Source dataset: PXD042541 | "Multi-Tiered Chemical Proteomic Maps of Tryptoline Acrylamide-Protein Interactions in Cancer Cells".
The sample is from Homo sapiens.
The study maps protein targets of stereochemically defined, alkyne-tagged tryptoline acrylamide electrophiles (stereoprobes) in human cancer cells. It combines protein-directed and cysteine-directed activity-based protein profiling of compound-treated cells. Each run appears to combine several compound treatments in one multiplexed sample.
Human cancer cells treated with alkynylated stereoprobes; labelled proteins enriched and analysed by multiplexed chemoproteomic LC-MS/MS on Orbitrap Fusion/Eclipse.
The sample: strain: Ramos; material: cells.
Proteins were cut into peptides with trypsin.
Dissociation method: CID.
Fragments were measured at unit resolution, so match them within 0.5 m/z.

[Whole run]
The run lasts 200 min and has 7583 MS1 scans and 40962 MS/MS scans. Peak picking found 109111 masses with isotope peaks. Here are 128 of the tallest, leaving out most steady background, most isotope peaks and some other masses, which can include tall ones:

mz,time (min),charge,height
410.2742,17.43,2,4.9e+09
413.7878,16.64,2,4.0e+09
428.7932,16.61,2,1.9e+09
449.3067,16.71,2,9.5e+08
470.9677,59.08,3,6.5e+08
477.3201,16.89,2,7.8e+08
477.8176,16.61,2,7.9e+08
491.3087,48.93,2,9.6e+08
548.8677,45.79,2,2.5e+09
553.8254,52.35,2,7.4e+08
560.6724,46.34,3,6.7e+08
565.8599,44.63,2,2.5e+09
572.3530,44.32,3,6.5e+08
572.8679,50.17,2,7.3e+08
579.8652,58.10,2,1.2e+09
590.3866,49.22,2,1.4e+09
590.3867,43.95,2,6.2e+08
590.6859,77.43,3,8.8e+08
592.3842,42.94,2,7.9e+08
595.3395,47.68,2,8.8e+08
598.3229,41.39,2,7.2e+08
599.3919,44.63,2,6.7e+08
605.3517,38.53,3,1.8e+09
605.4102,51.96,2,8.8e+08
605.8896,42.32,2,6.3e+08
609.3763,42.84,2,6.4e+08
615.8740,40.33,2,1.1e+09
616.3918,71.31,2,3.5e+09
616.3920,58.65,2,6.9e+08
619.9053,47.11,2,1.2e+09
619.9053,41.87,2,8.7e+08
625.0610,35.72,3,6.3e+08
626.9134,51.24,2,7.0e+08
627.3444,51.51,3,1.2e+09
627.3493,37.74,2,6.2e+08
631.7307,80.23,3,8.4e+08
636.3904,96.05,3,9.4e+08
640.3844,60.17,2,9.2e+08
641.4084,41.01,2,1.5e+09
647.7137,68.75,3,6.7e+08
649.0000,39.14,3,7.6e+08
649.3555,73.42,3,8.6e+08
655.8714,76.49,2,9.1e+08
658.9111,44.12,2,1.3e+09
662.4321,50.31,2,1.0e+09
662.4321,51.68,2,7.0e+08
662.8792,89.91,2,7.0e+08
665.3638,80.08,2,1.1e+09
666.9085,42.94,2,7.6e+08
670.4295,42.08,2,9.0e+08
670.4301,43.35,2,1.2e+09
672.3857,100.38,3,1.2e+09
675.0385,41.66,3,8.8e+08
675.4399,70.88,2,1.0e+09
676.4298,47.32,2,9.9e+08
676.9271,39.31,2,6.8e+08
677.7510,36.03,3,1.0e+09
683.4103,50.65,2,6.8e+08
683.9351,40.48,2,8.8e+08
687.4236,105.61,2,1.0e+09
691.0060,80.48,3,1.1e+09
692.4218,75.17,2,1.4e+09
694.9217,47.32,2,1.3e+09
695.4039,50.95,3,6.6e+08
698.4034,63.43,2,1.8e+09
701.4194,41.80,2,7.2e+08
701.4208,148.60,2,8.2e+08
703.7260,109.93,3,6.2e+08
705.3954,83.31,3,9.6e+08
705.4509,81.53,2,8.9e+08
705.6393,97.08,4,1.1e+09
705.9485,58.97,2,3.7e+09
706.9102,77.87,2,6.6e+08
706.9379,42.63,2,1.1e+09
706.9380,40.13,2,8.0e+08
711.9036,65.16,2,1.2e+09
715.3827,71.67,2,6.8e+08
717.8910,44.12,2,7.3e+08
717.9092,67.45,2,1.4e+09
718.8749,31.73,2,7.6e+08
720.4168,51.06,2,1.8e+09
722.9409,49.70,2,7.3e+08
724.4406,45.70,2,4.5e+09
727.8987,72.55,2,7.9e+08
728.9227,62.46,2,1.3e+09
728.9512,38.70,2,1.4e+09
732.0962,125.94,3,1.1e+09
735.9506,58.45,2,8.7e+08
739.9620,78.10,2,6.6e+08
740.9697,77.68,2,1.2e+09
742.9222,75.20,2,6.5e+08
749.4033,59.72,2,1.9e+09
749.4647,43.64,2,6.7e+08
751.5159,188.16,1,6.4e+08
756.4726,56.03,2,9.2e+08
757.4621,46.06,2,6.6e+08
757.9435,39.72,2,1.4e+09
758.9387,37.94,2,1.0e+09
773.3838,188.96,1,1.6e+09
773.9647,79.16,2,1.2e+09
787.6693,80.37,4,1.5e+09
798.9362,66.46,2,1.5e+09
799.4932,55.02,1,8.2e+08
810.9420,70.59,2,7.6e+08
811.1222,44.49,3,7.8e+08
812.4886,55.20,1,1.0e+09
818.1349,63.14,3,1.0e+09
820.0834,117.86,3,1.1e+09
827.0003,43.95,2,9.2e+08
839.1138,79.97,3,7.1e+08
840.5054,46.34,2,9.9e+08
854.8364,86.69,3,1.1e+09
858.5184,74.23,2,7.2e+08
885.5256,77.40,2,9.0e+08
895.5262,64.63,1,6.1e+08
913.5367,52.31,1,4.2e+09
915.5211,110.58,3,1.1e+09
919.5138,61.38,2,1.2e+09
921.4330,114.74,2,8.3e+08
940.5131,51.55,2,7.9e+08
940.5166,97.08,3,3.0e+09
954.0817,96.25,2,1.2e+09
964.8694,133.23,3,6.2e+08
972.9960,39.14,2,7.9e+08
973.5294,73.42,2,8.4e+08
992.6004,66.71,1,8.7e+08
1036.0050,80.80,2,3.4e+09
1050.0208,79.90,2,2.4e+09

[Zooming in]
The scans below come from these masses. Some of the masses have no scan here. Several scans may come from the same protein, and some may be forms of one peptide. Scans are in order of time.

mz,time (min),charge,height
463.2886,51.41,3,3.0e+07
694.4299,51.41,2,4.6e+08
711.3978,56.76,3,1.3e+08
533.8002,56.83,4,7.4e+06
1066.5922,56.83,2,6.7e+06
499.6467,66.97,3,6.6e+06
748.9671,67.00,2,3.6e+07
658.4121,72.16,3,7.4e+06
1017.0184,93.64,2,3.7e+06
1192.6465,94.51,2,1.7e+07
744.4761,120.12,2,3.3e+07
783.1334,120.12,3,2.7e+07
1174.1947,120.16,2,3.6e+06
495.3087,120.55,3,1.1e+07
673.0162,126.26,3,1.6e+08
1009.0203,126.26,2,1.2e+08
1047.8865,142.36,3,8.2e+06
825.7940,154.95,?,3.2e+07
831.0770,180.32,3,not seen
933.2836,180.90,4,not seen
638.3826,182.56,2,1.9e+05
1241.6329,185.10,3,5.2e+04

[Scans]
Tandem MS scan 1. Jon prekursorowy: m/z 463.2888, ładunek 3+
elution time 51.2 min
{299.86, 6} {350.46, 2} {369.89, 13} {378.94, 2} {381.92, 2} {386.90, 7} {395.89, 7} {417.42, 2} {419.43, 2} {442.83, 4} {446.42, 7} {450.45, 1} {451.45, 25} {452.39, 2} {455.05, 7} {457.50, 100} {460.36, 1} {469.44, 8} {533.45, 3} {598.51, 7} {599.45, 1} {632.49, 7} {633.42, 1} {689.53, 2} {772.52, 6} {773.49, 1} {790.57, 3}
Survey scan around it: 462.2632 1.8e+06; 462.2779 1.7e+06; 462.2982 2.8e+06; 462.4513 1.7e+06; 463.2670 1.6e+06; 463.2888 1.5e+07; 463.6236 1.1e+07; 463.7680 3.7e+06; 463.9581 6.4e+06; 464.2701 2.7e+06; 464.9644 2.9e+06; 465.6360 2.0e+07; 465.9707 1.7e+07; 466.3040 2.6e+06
Sequences that fit:
- [TMTpro]-EVVGTFK[TMTpro] [very high, 99%]
From: Branched-chain-amino-acid aminotransferase, cytosolic (BCAT1, P54687)
Peak labels:
* 299.86 = y2(2+)
* 369.89 = y4-H2O(2+)
* 378.94 = y4(2+)
* 386.90 = b5-H2O(2+)
* 395.89 = b5(2+)
* 419.43 = y5-H2O(2+)
* 451.45 = y1
* 452.39 = y1+i
* 457.50 = parent-H2O(3+)
* 533.45 = b2
* 598.51 = y2
* 599.45 = y2+i
* 632.49 = b3
* 633.42 = b3+i
* 689.53 = b4
* 772.52 = b5-H2O
* 773.49 = b5-H2O+i
* 790.57 = b5

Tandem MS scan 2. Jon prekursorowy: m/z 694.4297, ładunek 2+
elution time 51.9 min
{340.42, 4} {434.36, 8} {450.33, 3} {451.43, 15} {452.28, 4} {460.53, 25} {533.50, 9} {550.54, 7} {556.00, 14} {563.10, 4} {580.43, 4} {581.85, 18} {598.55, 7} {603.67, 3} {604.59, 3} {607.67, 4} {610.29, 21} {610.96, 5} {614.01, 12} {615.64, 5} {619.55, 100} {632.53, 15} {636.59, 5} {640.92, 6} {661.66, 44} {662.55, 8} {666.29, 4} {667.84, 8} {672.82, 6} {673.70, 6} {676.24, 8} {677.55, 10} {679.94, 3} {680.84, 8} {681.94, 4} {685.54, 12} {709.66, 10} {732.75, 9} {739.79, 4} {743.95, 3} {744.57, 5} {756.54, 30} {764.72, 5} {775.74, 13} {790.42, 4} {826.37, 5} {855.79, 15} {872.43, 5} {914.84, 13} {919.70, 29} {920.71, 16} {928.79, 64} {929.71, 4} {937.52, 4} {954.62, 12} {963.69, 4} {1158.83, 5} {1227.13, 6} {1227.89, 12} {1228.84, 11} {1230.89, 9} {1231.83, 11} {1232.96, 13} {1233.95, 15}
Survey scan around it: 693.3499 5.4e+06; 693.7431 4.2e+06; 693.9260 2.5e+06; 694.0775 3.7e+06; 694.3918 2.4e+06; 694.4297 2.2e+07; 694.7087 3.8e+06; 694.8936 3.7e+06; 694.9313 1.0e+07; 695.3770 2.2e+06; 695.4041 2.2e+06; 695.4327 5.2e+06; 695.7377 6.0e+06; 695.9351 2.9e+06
Same neutral mass as scan 1, in a different charge state. Shared peaks include scan 1's b2, b3, b5, y1 and y2.
Sequences that fit:
- [TMTpro]-EVVGTFK[TMTpro] [high, 95%]
From: Branched-chain-amino-acid aminotransferase, cytosolic (BCAT1, P54687)
Peak labels:
* 451.43 = y1
* 452.28 = y1+i
* 533.50 = b2
* 580.43 = y2-H2O
* 598.55 = y2
* 632.53 = b3
* 685.54 = parent-H2O(2+)
* 756.54 = y4
* 790.42 = b5
* 919.70 = b6-H2O
* 920.71 = b6-H2O+i
* 954.62 = y6

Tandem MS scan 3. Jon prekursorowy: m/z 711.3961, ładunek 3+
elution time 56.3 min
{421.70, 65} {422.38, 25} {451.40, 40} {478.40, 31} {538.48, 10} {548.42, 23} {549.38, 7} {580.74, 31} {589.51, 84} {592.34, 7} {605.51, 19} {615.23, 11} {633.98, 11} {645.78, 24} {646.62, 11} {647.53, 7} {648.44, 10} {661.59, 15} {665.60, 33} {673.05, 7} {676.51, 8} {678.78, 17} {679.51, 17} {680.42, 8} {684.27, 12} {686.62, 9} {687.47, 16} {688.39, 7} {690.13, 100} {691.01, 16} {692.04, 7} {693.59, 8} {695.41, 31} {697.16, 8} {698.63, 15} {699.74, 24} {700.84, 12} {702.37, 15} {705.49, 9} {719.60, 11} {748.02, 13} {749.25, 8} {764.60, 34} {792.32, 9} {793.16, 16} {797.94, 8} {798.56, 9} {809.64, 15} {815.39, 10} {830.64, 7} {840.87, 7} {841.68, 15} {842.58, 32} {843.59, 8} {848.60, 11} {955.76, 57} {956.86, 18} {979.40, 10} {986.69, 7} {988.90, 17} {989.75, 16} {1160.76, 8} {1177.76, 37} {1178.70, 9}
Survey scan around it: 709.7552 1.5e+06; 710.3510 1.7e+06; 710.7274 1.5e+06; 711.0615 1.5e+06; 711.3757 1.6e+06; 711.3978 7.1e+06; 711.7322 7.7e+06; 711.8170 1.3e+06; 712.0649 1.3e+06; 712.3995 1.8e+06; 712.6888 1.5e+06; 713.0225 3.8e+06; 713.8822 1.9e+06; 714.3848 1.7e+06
Sequences that fit:
- [TMTpro]-GETIHIPTMENGPK[TMTpro] [very high, 99%]
From: Branched-chain-amino-acid aminotransferase, cytosolic (BCAT1, P54687)
Peak labels:
* 421.70 = b5(2+)
* 451.40 = y1
* 478.40 = b6(2+)
* 548.42 = y2
* 549.38 = y2+i
* 589.51 = y8(2+)
* 592.34 = b3
* 605.51 = y3
* 633.98 = b9-H2O(2+)
* 687.47 = b4-H2O
* 688.39 = b4-H2O+i
* 698.63 = b10-H2O(2+)
* 705.49 = b4
* 719.60 = y4
* 764.60 = b11(2+)
* 793.16 = b12(2+)
* 830.64 = y5-H2O
* 841.68 = b13(2+)
* 842.58 = b5
* 843.59 = b5+i
* 848.60 = y5
* 955.76 = b6
* 956.86 = b6+i
* 1160.76 = y8-NH3
* 1177.76 = y8
* 1178.70 = y8+i

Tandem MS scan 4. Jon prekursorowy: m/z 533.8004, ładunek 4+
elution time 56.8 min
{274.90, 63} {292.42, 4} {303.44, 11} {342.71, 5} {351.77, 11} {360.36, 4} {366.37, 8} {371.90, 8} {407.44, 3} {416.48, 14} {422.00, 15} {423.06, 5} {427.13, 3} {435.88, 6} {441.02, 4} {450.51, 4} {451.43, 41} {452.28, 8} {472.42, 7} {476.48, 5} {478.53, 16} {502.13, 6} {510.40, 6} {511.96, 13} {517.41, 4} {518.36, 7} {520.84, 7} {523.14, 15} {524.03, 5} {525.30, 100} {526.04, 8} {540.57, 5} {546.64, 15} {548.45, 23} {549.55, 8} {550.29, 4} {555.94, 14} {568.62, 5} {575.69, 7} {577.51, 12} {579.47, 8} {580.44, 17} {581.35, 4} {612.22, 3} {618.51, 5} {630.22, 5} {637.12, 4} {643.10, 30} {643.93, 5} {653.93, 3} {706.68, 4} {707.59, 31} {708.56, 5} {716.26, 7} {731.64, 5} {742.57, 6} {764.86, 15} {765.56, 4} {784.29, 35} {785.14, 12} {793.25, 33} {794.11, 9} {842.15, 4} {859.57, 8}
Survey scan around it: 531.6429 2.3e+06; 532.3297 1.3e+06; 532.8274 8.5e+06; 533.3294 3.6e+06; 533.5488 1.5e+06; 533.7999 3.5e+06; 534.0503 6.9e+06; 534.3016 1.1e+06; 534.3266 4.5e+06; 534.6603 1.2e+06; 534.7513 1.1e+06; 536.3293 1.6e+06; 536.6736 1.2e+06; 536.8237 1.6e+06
The same neutral mass as scan 3, in a different charge state and at about the same time. Shared peaks include that scan's b5(2+), b6(2+), b11(2+), b12(2+), y1 and y2.
Sequences that fit:
- [TMTpro]-GETIHIPTMENGPK[TMTpro] [very high, 99%]
From: Branched-chain-amino-acid aminotransferase, cytosolic (BCAT1, P54687)
Peak labels:
* 274.90 = y2(2+)
* 303.44 = y3(2+)
* 422.00 = b5(2+)
* 451.43 = y1
* 452.28 = y1+i
* 478.53 = b6(2+)
* 548.45 = y2
* 549.55 = y2+i
* 577.51 = b8(2+)
* 580.44 = y8-H2O(2+)
* 643.10 = b9(2+)
* 707.59 = b10(2+)
* 764.86 = b11(2+)
* 793.25 = b12(2+)

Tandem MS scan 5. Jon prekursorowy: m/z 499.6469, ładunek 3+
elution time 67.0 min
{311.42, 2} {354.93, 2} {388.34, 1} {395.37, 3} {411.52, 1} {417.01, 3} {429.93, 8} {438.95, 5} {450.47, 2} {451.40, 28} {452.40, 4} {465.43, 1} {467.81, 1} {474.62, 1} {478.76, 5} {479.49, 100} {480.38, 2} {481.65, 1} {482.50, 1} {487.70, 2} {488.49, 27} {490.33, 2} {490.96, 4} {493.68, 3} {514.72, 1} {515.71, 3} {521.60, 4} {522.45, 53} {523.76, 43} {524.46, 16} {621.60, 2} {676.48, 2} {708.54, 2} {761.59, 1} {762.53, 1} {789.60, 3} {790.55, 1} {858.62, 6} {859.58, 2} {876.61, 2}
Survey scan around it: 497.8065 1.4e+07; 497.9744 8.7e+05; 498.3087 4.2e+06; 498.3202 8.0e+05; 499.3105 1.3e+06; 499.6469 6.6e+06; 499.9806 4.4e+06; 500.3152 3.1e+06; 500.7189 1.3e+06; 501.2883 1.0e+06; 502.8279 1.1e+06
Sequences that fit:
- [TMTpro]-EEILSVAK[TMTpro] [very high, 99%]
From: Lymphoid-specific helicase (HELLS, Q9NRZ9)
Peak labels:
* 395.37 = b4(2+)
* 429.93 = b5-H2O(2+)
* 438.95 = b5(2+)
* 451.40 = y1
* 452.40 = y1+i
* 479.49 = b6-H2O(2+)
* 488.49 = b6(2+)
* 522.45 = y2
* 523.76 = b7(2+)
* 676.48 = b3
* 708.54 = y4
* 789.60 = b4
* 790.55 = b4+i
* 858.62 = b5-H2O
* 859.58 = b5-H2O+i
* 876.61 = b5

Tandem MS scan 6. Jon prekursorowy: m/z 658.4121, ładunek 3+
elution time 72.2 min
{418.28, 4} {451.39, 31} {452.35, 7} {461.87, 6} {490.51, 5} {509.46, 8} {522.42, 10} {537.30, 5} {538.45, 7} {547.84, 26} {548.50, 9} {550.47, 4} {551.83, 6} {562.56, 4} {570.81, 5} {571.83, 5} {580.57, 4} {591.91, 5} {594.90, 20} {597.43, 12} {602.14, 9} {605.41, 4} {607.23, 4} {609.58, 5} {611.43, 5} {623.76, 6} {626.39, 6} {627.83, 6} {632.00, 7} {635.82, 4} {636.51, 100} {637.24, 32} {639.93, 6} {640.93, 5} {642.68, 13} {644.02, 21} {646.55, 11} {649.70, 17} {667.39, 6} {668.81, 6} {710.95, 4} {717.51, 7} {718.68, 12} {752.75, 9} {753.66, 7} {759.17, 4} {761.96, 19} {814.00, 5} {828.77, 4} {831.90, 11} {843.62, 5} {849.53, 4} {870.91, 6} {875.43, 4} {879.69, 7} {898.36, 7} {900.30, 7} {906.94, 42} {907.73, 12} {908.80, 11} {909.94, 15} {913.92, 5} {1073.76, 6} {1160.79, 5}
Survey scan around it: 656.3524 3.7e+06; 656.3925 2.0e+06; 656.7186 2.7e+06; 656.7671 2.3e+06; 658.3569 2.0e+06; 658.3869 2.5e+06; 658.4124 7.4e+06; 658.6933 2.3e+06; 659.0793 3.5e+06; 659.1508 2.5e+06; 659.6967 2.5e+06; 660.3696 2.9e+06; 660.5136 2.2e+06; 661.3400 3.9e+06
Sequences that fit:
- [TMTpro]-K[TMTpro]LEDVLESK[TMTpro] [very high, 99%]
From: Dynein regulatory complex subunit 4 (GAS8, O95995)
Peak labels:
* 451.39 = y1
* 452.35 = y1+i
* 538.45 = y2
* 547.84 = b4(2+)
* 562.56 = y7(2+)
* 597.43 = b5(2+)
* 667.39 = y3
* 718.68 = b7(2+)
* 761.96 = b8(2+)
* 879.69 = y5

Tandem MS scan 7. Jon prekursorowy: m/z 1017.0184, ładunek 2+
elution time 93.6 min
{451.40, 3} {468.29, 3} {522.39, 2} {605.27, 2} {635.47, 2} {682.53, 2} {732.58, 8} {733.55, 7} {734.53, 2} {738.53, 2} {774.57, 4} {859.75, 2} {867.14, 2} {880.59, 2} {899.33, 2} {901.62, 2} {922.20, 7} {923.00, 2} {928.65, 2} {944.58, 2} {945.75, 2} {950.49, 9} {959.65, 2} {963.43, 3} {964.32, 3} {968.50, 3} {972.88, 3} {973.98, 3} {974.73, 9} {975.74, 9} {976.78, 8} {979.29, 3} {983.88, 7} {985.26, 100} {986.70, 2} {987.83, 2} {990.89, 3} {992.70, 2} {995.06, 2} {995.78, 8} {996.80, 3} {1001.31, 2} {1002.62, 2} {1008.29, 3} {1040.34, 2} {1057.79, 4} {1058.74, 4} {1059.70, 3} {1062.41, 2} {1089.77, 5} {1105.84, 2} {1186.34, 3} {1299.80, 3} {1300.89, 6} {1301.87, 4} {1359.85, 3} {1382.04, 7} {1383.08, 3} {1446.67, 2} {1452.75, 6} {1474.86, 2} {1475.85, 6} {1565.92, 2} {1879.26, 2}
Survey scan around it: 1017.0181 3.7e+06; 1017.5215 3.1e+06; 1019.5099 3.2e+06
Sequences that fit:
- [TMTpro]-YLTM[Oxidation]DDLTTALEGNR [high, 90%]
From: Branched-chain-amino-acid aminotransferase, cytosolic (BCAT1, P54687)
Peak labels:
* 682.53 = b3
* 944.58 = b5
* 974.73 = y9
* 1008.29 = parent-H2O(2+)
* 1059.70 = b6
* 1089.77 = y10
* 1452.75 = y13
* 1565.92 = y14

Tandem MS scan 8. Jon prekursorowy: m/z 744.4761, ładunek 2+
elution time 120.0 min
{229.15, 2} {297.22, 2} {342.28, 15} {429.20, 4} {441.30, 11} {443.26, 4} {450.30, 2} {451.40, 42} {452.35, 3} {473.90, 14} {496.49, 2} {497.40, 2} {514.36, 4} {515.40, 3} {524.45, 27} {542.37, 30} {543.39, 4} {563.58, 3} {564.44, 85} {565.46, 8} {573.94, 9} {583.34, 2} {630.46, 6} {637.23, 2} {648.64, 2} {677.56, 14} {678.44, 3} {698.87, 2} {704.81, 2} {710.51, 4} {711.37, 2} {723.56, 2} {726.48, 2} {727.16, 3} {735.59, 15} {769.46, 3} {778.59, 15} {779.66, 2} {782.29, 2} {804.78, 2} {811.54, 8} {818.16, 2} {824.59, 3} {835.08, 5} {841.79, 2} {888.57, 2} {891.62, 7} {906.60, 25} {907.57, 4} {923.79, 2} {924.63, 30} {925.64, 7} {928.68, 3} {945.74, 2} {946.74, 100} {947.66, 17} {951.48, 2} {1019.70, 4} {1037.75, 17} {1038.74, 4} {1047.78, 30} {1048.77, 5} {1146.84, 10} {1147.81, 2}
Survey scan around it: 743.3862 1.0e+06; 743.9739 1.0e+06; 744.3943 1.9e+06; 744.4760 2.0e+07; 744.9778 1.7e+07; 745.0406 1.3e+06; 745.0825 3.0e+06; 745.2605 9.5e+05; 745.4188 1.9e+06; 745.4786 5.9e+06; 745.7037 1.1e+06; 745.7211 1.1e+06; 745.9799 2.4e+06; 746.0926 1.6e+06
Sequences that fit:
- DLIVTPATILK[TMTpro] [very high, 99%]
From: Branched-chain-amino-acid aminotransferase, cytosolic (BCAT1, P54687)
Peak labels:
* 229.15 = b2
* 342.28 = b3
* 441.30 = b4
* 451.40 = y1
* 452.35 = y1+i
* 473.90 = y6(2+)
* 514.36 = a5
* 524.45 = y7(2+) or b5-H2O
* 542.37 = b5
* 543.39 = b5+i
* 564.44 = y2
* 565.46 = y2+i
* 573.94 = y8(2+)
* 630.46 = y9(2+)
* 677.56 = y3
* 678.44 = y3+i
* 710.51 = b7
* 711.37 = b7+i
* 735.59 = parent-H2O(2+)
* 778.59 = y4
* 779.66 = y4+i
* 811.54 = b8
* 906.60 = b9-H2O
* 907.57 = b9-H2O+i
* 924.63 = b9
* 925.64 = b9+i
* 928.68 = y6-H2O
* 946.74 = y6
* 947.66 = y6+i
* 1019.70 = b10-H2O
* 1037.75 = b10
* 1038.74 = b10+i
* 1047.78 = y7
* 1048.77 = y7+i
* 1146.84 = y8
* 1147.81 = y8+i

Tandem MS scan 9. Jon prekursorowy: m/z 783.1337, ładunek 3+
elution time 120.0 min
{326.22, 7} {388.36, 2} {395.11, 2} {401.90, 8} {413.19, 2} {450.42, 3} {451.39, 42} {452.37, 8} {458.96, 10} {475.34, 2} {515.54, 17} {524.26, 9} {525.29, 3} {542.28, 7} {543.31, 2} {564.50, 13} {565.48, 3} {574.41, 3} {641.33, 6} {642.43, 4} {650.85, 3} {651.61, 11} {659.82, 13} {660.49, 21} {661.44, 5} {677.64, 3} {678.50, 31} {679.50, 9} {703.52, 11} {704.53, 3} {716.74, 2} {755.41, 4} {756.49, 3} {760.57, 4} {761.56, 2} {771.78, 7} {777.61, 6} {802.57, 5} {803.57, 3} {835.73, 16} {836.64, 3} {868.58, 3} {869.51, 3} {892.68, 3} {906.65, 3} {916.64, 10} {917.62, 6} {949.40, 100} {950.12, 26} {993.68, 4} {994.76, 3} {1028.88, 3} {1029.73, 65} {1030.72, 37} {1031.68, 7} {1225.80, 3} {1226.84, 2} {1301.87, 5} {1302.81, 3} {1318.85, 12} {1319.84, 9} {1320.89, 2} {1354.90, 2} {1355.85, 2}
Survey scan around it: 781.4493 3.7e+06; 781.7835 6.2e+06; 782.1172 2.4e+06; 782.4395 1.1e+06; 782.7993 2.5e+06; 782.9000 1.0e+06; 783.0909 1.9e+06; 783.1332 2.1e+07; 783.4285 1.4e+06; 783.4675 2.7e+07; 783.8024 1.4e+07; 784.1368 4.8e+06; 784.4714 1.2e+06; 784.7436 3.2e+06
Sequences that fit:
- [TMTpro]-AVVEVNIPVESEVNLK[TMTpro] [very high, 99%]
From: Lymphoid-specific helicase (HELLS, Q9NRZ9)
Peak labels:
* 401.90 = b5(2+)
* 451.39 = y1
* 452.37 = y1+i
* 458.96 = b6(2+)
* 475.34 = b2
* 515.54 = b7(2+)
* 564.50 = y2
* 565.48 = y2+i
* 574.41 = b3
* 659.82 = y9(2+)
* 678.50 = y3
* 679.50 = y3+i
* 703.52 = b4
* 704.53 = b4+i
* 716.74 = y10(2+)
* 760.57 = y4-NH3
* 761.56 = y4-NH3+i
* 777.61 = y4
* 802.57 = b5
* 803.57 = b5+i
* 835.73 = b13(2+)
* 892.68 = b14(2+)
* 906.65 = y5
* 916.64 = b6
* 917.62 = b6+i
* 949.40 = b15(2+)
* 993.68 = y6
* 994.76 = y6+i
* 1029.73 = b7
* 1030.72 = b7+i
* 1225.80 = b9
* 1226.84 = b9+i
* 1318.85 = y9
* 1319.84 = y9+i
* 1354.90 = b10
* 1355.85 = b10+i

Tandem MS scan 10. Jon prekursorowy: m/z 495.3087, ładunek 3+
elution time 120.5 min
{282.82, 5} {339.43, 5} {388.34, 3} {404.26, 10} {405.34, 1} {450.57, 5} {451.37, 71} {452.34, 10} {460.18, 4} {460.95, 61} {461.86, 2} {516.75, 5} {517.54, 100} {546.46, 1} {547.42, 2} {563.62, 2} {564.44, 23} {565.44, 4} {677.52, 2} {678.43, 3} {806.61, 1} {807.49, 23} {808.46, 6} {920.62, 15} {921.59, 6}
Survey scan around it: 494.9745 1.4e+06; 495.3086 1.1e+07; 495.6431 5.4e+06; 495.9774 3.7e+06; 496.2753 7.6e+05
Sequences that fit:
- [TMTpro]-ELMELLK[TMTpro] [very high, 98%]
From: Lymphoid-specific helicase (HELLS, Q9NRZ9)
Peak labels:
* 282.82 = y2(2+)
* 339.43 = y3(2+)
* 404.26 = b4(2+) or y4(2+)
* 451.37 = y1
* 452.34 = y1+i
* 460.95 = b5(2+)
* 517.54 = b6(2+)
* 546.46 = y2-H2O
* 547.42 = b2
* 564.44 = y2
* 565.44 = y2+i
* 677.52 = y3
* 678.43 = b3
* 806.61 = y4
* 807.49 = b4
* 808.46 = b4+i
* 920.62 = b5 or y5-NH3

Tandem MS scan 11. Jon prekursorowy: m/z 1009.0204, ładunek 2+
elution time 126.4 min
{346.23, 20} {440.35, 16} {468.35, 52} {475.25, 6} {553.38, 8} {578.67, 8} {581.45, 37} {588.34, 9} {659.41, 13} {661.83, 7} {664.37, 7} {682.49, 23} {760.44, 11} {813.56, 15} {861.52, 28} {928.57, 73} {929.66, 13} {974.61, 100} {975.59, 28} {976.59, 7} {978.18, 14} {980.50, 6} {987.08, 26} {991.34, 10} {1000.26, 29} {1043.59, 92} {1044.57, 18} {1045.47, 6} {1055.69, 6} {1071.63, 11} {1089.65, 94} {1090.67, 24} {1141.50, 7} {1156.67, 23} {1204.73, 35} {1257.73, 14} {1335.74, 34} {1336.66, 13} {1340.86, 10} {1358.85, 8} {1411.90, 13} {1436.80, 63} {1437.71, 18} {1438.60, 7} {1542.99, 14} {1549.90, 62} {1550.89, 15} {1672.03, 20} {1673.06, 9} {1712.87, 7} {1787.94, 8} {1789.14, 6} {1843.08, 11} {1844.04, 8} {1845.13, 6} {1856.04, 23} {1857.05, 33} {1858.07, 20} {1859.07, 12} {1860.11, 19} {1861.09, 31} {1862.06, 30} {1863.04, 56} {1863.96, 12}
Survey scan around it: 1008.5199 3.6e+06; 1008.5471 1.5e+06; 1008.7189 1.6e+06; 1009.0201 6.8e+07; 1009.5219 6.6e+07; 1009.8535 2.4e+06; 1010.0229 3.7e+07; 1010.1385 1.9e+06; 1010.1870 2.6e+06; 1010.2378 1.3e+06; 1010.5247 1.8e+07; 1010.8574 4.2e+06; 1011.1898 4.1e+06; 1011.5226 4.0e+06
Against scan 7, the neutral mass is about 16.00 Da lighter. Shared peaks include scan 7's b3, y9 and y10. Moved by the same mass: that scan's b5 to 928.57, b6 to 1043.59, y13 to 1436.80, y14 to 1549.90.
Sequences that fit:
- [TMTpro]-YLTMDDLTTALEGNR [very high, 99%]
From: Branched-chain-amino-acid aminotransferase, cytosolic (BCAT1, P54687)
Peak labels:
* 346.23 = y3
* 440.35 = a1
* 468.35 = b1
* 475.25 = y4
* 553.38 = a2
* 581.45 = b2
* 588.34 = y5
* 659.41 = y6
* 664.37 = b3-H2O
* 682.49 = b3
* 760.44 = y7
* 813.56 = b4
* 861.52 = y8
* 928.57 = b5
* 929.66 = b5+i
* 974.61 = y9
* 975.59 = y9+i
* 1000.26 = parent-H2O(2+)
* 1043.59 = b6
* 1044.57 = b6+i
* 1071.63 = y10-H2O
* 1089.65 = y10
* 1090.67 = y10+i
* 1156.67 = b7
* 1204.73 = y11
* 1257.73 = b8
* 1335.74 = y12
* 1336.66 = y12+i
* 1340.86 = b9-H2O
* 1358.85 = b9
* 1411.90 = b10-H2O
* 1436.80 = y13
* 1437.71 = y13+i
* 1542.99 = b11
* 1549.90 = y14
* 1550.89 = y14+i
* 1672.03 = b12
* 1673.06 = b12+i
* 1843.08 = b14
* 1844.04 = b14+i

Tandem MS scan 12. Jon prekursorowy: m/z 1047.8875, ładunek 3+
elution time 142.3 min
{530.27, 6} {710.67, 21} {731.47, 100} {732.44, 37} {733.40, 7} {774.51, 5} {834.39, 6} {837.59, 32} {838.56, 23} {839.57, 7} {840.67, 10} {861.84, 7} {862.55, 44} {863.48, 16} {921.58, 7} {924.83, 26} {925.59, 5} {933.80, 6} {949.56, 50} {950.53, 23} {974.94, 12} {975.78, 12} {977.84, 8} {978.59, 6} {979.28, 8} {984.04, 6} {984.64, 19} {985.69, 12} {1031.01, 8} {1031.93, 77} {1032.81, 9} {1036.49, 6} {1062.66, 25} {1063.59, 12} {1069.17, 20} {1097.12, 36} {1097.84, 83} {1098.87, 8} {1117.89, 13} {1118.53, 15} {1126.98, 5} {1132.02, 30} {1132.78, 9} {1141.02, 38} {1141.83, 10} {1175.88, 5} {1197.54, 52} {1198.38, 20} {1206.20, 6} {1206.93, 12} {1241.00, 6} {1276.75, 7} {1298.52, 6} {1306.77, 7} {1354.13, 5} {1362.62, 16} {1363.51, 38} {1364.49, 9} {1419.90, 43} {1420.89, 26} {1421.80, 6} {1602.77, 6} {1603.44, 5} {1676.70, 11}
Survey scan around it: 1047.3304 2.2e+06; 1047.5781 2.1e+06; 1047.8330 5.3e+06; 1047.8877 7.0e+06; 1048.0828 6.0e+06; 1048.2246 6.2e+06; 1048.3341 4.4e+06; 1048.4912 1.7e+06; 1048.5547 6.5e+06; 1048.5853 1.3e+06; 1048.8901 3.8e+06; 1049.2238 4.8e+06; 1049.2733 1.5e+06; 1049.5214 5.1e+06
Sequences that fit:
- [TMTpro]-LSTESVQEQLPYSVTLISMPATTEGR [high, 90%]
From: LIM domain kinase 2 (LIMK2, P53671)
Peak labels:
* 710.67 = b10(2+)
* 731.47 = y7
* 732.44 = y7+i
* 840.67 = b12(2+)
* 862.55 = y8
* 863.48 = y8+i
* 921.58 = b6
* 924.83 = b14-H2O(2+)
* 933.80 = b14(2+)
* 949.56 = y9
* 950.53 = y9+i
* 984.04 = b15(2+)
* 1031.93 = b16-H2O(2+)
* 1062.66 = y10
* 1063.59 = y10+i
* 1097.12 = b17(2+)
* 1132.02 = b18-H2O(2+)
* 1141.02 = b18(2+)
* 1175.88 = y11
* 1197.54 = b19-H2O(2+)
* 1206.20 = b19(2+)
* 1276.75 = y12
* 1306.77 = b9
* 1362.62 = y25(2+)
* 1419.90 = b10
* 1420.89 = b10+i

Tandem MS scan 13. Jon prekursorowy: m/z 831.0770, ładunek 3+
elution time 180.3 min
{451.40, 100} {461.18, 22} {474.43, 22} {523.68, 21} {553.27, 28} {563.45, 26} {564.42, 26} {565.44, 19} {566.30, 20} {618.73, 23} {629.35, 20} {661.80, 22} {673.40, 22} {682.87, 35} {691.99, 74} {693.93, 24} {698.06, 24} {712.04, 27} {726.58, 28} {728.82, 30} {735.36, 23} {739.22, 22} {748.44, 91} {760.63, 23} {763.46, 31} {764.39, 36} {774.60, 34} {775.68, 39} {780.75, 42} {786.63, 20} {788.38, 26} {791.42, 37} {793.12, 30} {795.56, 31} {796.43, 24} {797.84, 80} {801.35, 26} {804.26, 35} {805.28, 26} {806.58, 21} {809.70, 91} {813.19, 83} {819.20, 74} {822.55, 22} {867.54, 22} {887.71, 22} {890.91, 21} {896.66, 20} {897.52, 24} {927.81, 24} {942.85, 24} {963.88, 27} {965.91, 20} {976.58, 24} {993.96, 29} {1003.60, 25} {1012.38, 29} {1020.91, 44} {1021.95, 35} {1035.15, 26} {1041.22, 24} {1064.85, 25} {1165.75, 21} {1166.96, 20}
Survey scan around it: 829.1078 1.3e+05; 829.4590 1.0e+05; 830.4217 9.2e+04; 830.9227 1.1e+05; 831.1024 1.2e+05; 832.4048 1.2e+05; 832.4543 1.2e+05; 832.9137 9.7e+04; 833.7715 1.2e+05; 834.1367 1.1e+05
Sequences that fit: unidentified

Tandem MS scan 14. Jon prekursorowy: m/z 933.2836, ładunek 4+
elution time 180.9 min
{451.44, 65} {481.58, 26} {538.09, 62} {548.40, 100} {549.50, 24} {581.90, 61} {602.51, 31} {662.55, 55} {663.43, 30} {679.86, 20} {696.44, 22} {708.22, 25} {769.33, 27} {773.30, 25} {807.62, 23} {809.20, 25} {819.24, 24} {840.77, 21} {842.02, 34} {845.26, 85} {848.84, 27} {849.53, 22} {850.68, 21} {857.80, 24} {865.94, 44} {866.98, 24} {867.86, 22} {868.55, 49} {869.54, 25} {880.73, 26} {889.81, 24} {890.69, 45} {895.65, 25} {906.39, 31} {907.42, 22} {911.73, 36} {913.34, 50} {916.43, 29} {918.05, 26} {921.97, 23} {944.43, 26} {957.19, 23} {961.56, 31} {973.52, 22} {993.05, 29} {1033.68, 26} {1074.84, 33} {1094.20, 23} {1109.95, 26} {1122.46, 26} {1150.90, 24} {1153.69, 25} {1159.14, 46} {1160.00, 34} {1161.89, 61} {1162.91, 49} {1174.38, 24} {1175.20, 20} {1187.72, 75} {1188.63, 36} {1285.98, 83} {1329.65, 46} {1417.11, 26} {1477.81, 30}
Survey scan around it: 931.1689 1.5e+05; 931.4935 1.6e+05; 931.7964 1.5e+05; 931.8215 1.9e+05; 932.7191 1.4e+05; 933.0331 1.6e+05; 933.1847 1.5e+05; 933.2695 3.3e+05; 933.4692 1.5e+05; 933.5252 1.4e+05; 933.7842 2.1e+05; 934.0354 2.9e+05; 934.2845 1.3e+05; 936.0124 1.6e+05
Sequences that fit:
- [TMTpro]-ALLFVLLSPVGPYFSSGTFNPVSLWANPK[TMTpro] [high, 90%]
From: Branched-chain-amino-acid aminotransferase, cytosolic (BCAT1, P54687)
Peak labels:
* 451.44 = y1
* 481.58 = b6(2+)
* 548.40 = y2
* 549.50 = y2+i
* 602.51 = b3
* 662.55 = y3
* 663.43 = y3+i
* 708.22 = b11(2+)
* 911.73 = y14(2+) or b14(2+)
* 1074.84 = b7
* 1161.89 = b8
* 1162.91 = b8+i

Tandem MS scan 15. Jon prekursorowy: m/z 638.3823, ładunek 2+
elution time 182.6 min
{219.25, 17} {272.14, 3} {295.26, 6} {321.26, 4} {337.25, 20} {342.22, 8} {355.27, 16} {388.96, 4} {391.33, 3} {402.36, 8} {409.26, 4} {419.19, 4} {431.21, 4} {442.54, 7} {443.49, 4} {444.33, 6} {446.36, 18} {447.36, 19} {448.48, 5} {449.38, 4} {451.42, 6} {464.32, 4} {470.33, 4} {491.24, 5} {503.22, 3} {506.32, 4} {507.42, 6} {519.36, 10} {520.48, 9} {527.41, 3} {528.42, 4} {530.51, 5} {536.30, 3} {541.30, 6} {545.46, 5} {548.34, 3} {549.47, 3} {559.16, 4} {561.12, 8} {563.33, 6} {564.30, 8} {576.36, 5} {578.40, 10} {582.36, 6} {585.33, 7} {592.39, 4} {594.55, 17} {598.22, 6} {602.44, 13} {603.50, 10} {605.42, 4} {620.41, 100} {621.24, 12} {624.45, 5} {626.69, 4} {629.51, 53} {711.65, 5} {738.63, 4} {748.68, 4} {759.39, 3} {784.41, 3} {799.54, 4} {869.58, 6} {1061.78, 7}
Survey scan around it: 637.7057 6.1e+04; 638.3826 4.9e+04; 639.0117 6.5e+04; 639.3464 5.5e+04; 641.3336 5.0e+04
Sequences that fit: none found

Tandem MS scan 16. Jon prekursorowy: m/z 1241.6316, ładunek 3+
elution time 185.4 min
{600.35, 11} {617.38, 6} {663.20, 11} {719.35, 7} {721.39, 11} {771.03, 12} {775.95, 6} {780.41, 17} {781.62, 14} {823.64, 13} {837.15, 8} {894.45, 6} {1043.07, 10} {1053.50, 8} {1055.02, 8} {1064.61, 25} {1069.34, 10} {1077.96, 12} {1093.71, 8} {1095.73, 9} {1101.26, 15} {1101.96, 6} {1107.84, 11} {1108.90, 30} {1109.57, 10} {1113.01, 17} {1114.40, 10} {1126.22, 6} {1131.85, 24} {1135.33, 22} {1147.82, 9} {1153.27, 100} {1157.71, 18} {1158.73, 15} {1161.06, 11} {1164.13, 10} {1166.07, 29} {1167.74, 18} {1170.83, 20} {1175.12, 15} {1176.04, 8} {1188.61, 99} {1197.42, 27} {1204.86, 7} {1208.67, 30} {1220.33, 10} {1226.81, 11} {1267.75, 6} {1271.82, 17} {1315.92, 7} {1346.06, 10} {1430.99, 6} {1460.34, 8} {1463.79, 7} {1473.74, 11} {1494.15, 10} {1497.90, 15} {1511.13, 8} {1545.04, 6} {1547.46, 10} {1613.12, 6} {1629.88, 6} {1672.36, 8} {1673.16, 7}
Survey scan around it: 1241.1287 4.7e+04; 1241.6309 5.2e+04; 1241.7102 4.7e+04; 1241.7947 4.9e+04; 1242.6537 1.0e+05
Sequences that fit:
- [TMTpro]-AGGLGIN[Deamidated]LTAADTVIIYDSDWNPQSDLQAQDR [very low, 25%]
- [TMTpro]-AGGLGINLTAADTVIIYDSDWNPQSDLQAQDR via the M+1 peak [very low, 20%]
- [TMTpro]-VDGAEWGVDLPSVEAQLGSHRGLHQSIEEFR [very low, 5%]
From: Lymphoid-specific helicase (HELLS, Q9NRZ9), if the peptide is right
Peak labels (first sequence):
* 600.35 = y5-NH3
* 617.38 = y5
* 837.15 = b15(2+)
* 1131.85 = y19(2+)
* 1157.71 = y10
* 1158.73 = y10+i
* 1226.81 = b21(2+) or b11-H2O
* 1271.82 = y11
* 1430.99 = b25-H2O(2+)
* 1545.04 = b27-H2O(2+)

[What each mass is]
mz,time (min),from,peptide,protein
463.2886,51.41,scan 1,[TMTpro]-EVVGTFK[TMTpro],BCAT1
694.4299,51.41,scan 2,[TMTpro]-EVVGTFK[TMTpro],BCAT1
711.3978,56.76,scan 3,[TMTpro]-GETIHIPTMENGPK[TMTpro],BCAT1
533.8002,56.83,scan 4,[TMTpro]-GETIHIPTMENGPK[TMTpro],BCAT1
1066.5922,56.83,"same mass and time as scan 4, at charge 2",[TMTpro]-GETIHIPTMENGPK[TMTpro],BCAT1
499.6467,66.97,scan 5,[TMTpro]-EEILSVAK[TMTpro],HELLS
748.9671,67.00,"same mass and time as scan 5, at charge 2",[TMTpro]-EEILSVAK[TMTpro],HELLS
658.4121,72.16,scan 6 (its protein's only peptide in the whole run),[TMTpro]-K[TMTpro]LEDVLESK[TMTpro],GAS8 (rests on one peptide)
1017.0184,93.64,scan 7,[TMTpro]-YLTM[Oxidation]DDLTTALEGNR,BCAT1
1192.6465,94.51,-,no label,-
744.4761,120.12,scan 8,DLIVTPATILK[TMTpro],BCAT1
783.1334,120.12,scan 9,[TMTpro]-AVVEVNIPVESEVNLK[TMTpro],HELLS
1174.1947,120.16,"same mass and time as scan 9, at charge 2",[TMTpro]-AVVEVNIPVESEVNLK[TMTpro],HELLS
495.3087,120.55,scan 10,[TMTpro]-ELMELLK[TMTpro],HELLS
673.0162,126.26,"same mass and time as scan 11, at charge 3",[TMTpro]-YLTMDDLTTALEGNR,BCAT1
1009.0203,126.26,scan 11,[TMTpro]-YLTMDDLTTALEGNR,BCAT1
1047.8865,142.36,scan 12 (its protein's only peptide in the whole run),[TMTpro]-LSTESVQEQLPYSVTLISMPATTEGR,LIMK2 (rests on one peptide)
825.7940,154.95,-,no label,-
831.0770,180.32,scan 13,no label,-
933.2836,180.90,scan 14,[TMTpro]-ALLFVLLSPVGPYFSSGTFNPVSLWANPK[TMTpro],BCAT1
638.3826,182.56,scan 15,no label,-
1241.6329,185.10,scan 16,[TMTpro]-AGGLGIN[Deamidated]LTAADTVIIYDSDWNPQSDLQAQDR (only a guess),"HELLS, if the peptide is right"

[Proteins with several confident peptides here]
- Scans 1, 2, 3, 4, 7, 8, 11 and 14: 5 peptides of Branched-chain-amino-acid aminotransferase, cytosolic (BCAT1, P54687). These scans cover residues 20-26, 29-39, 181-209, 310-324 and 347-360 of its 386 residues.
- Scans 5, 9 and 10: 3 peptides of Lymphoid-specific helicase (HELLS, Q9NRZ9). These scans cover residues 145-152, 544-559 and 770-776 of its 838 residues. Scan 16 may belong here too.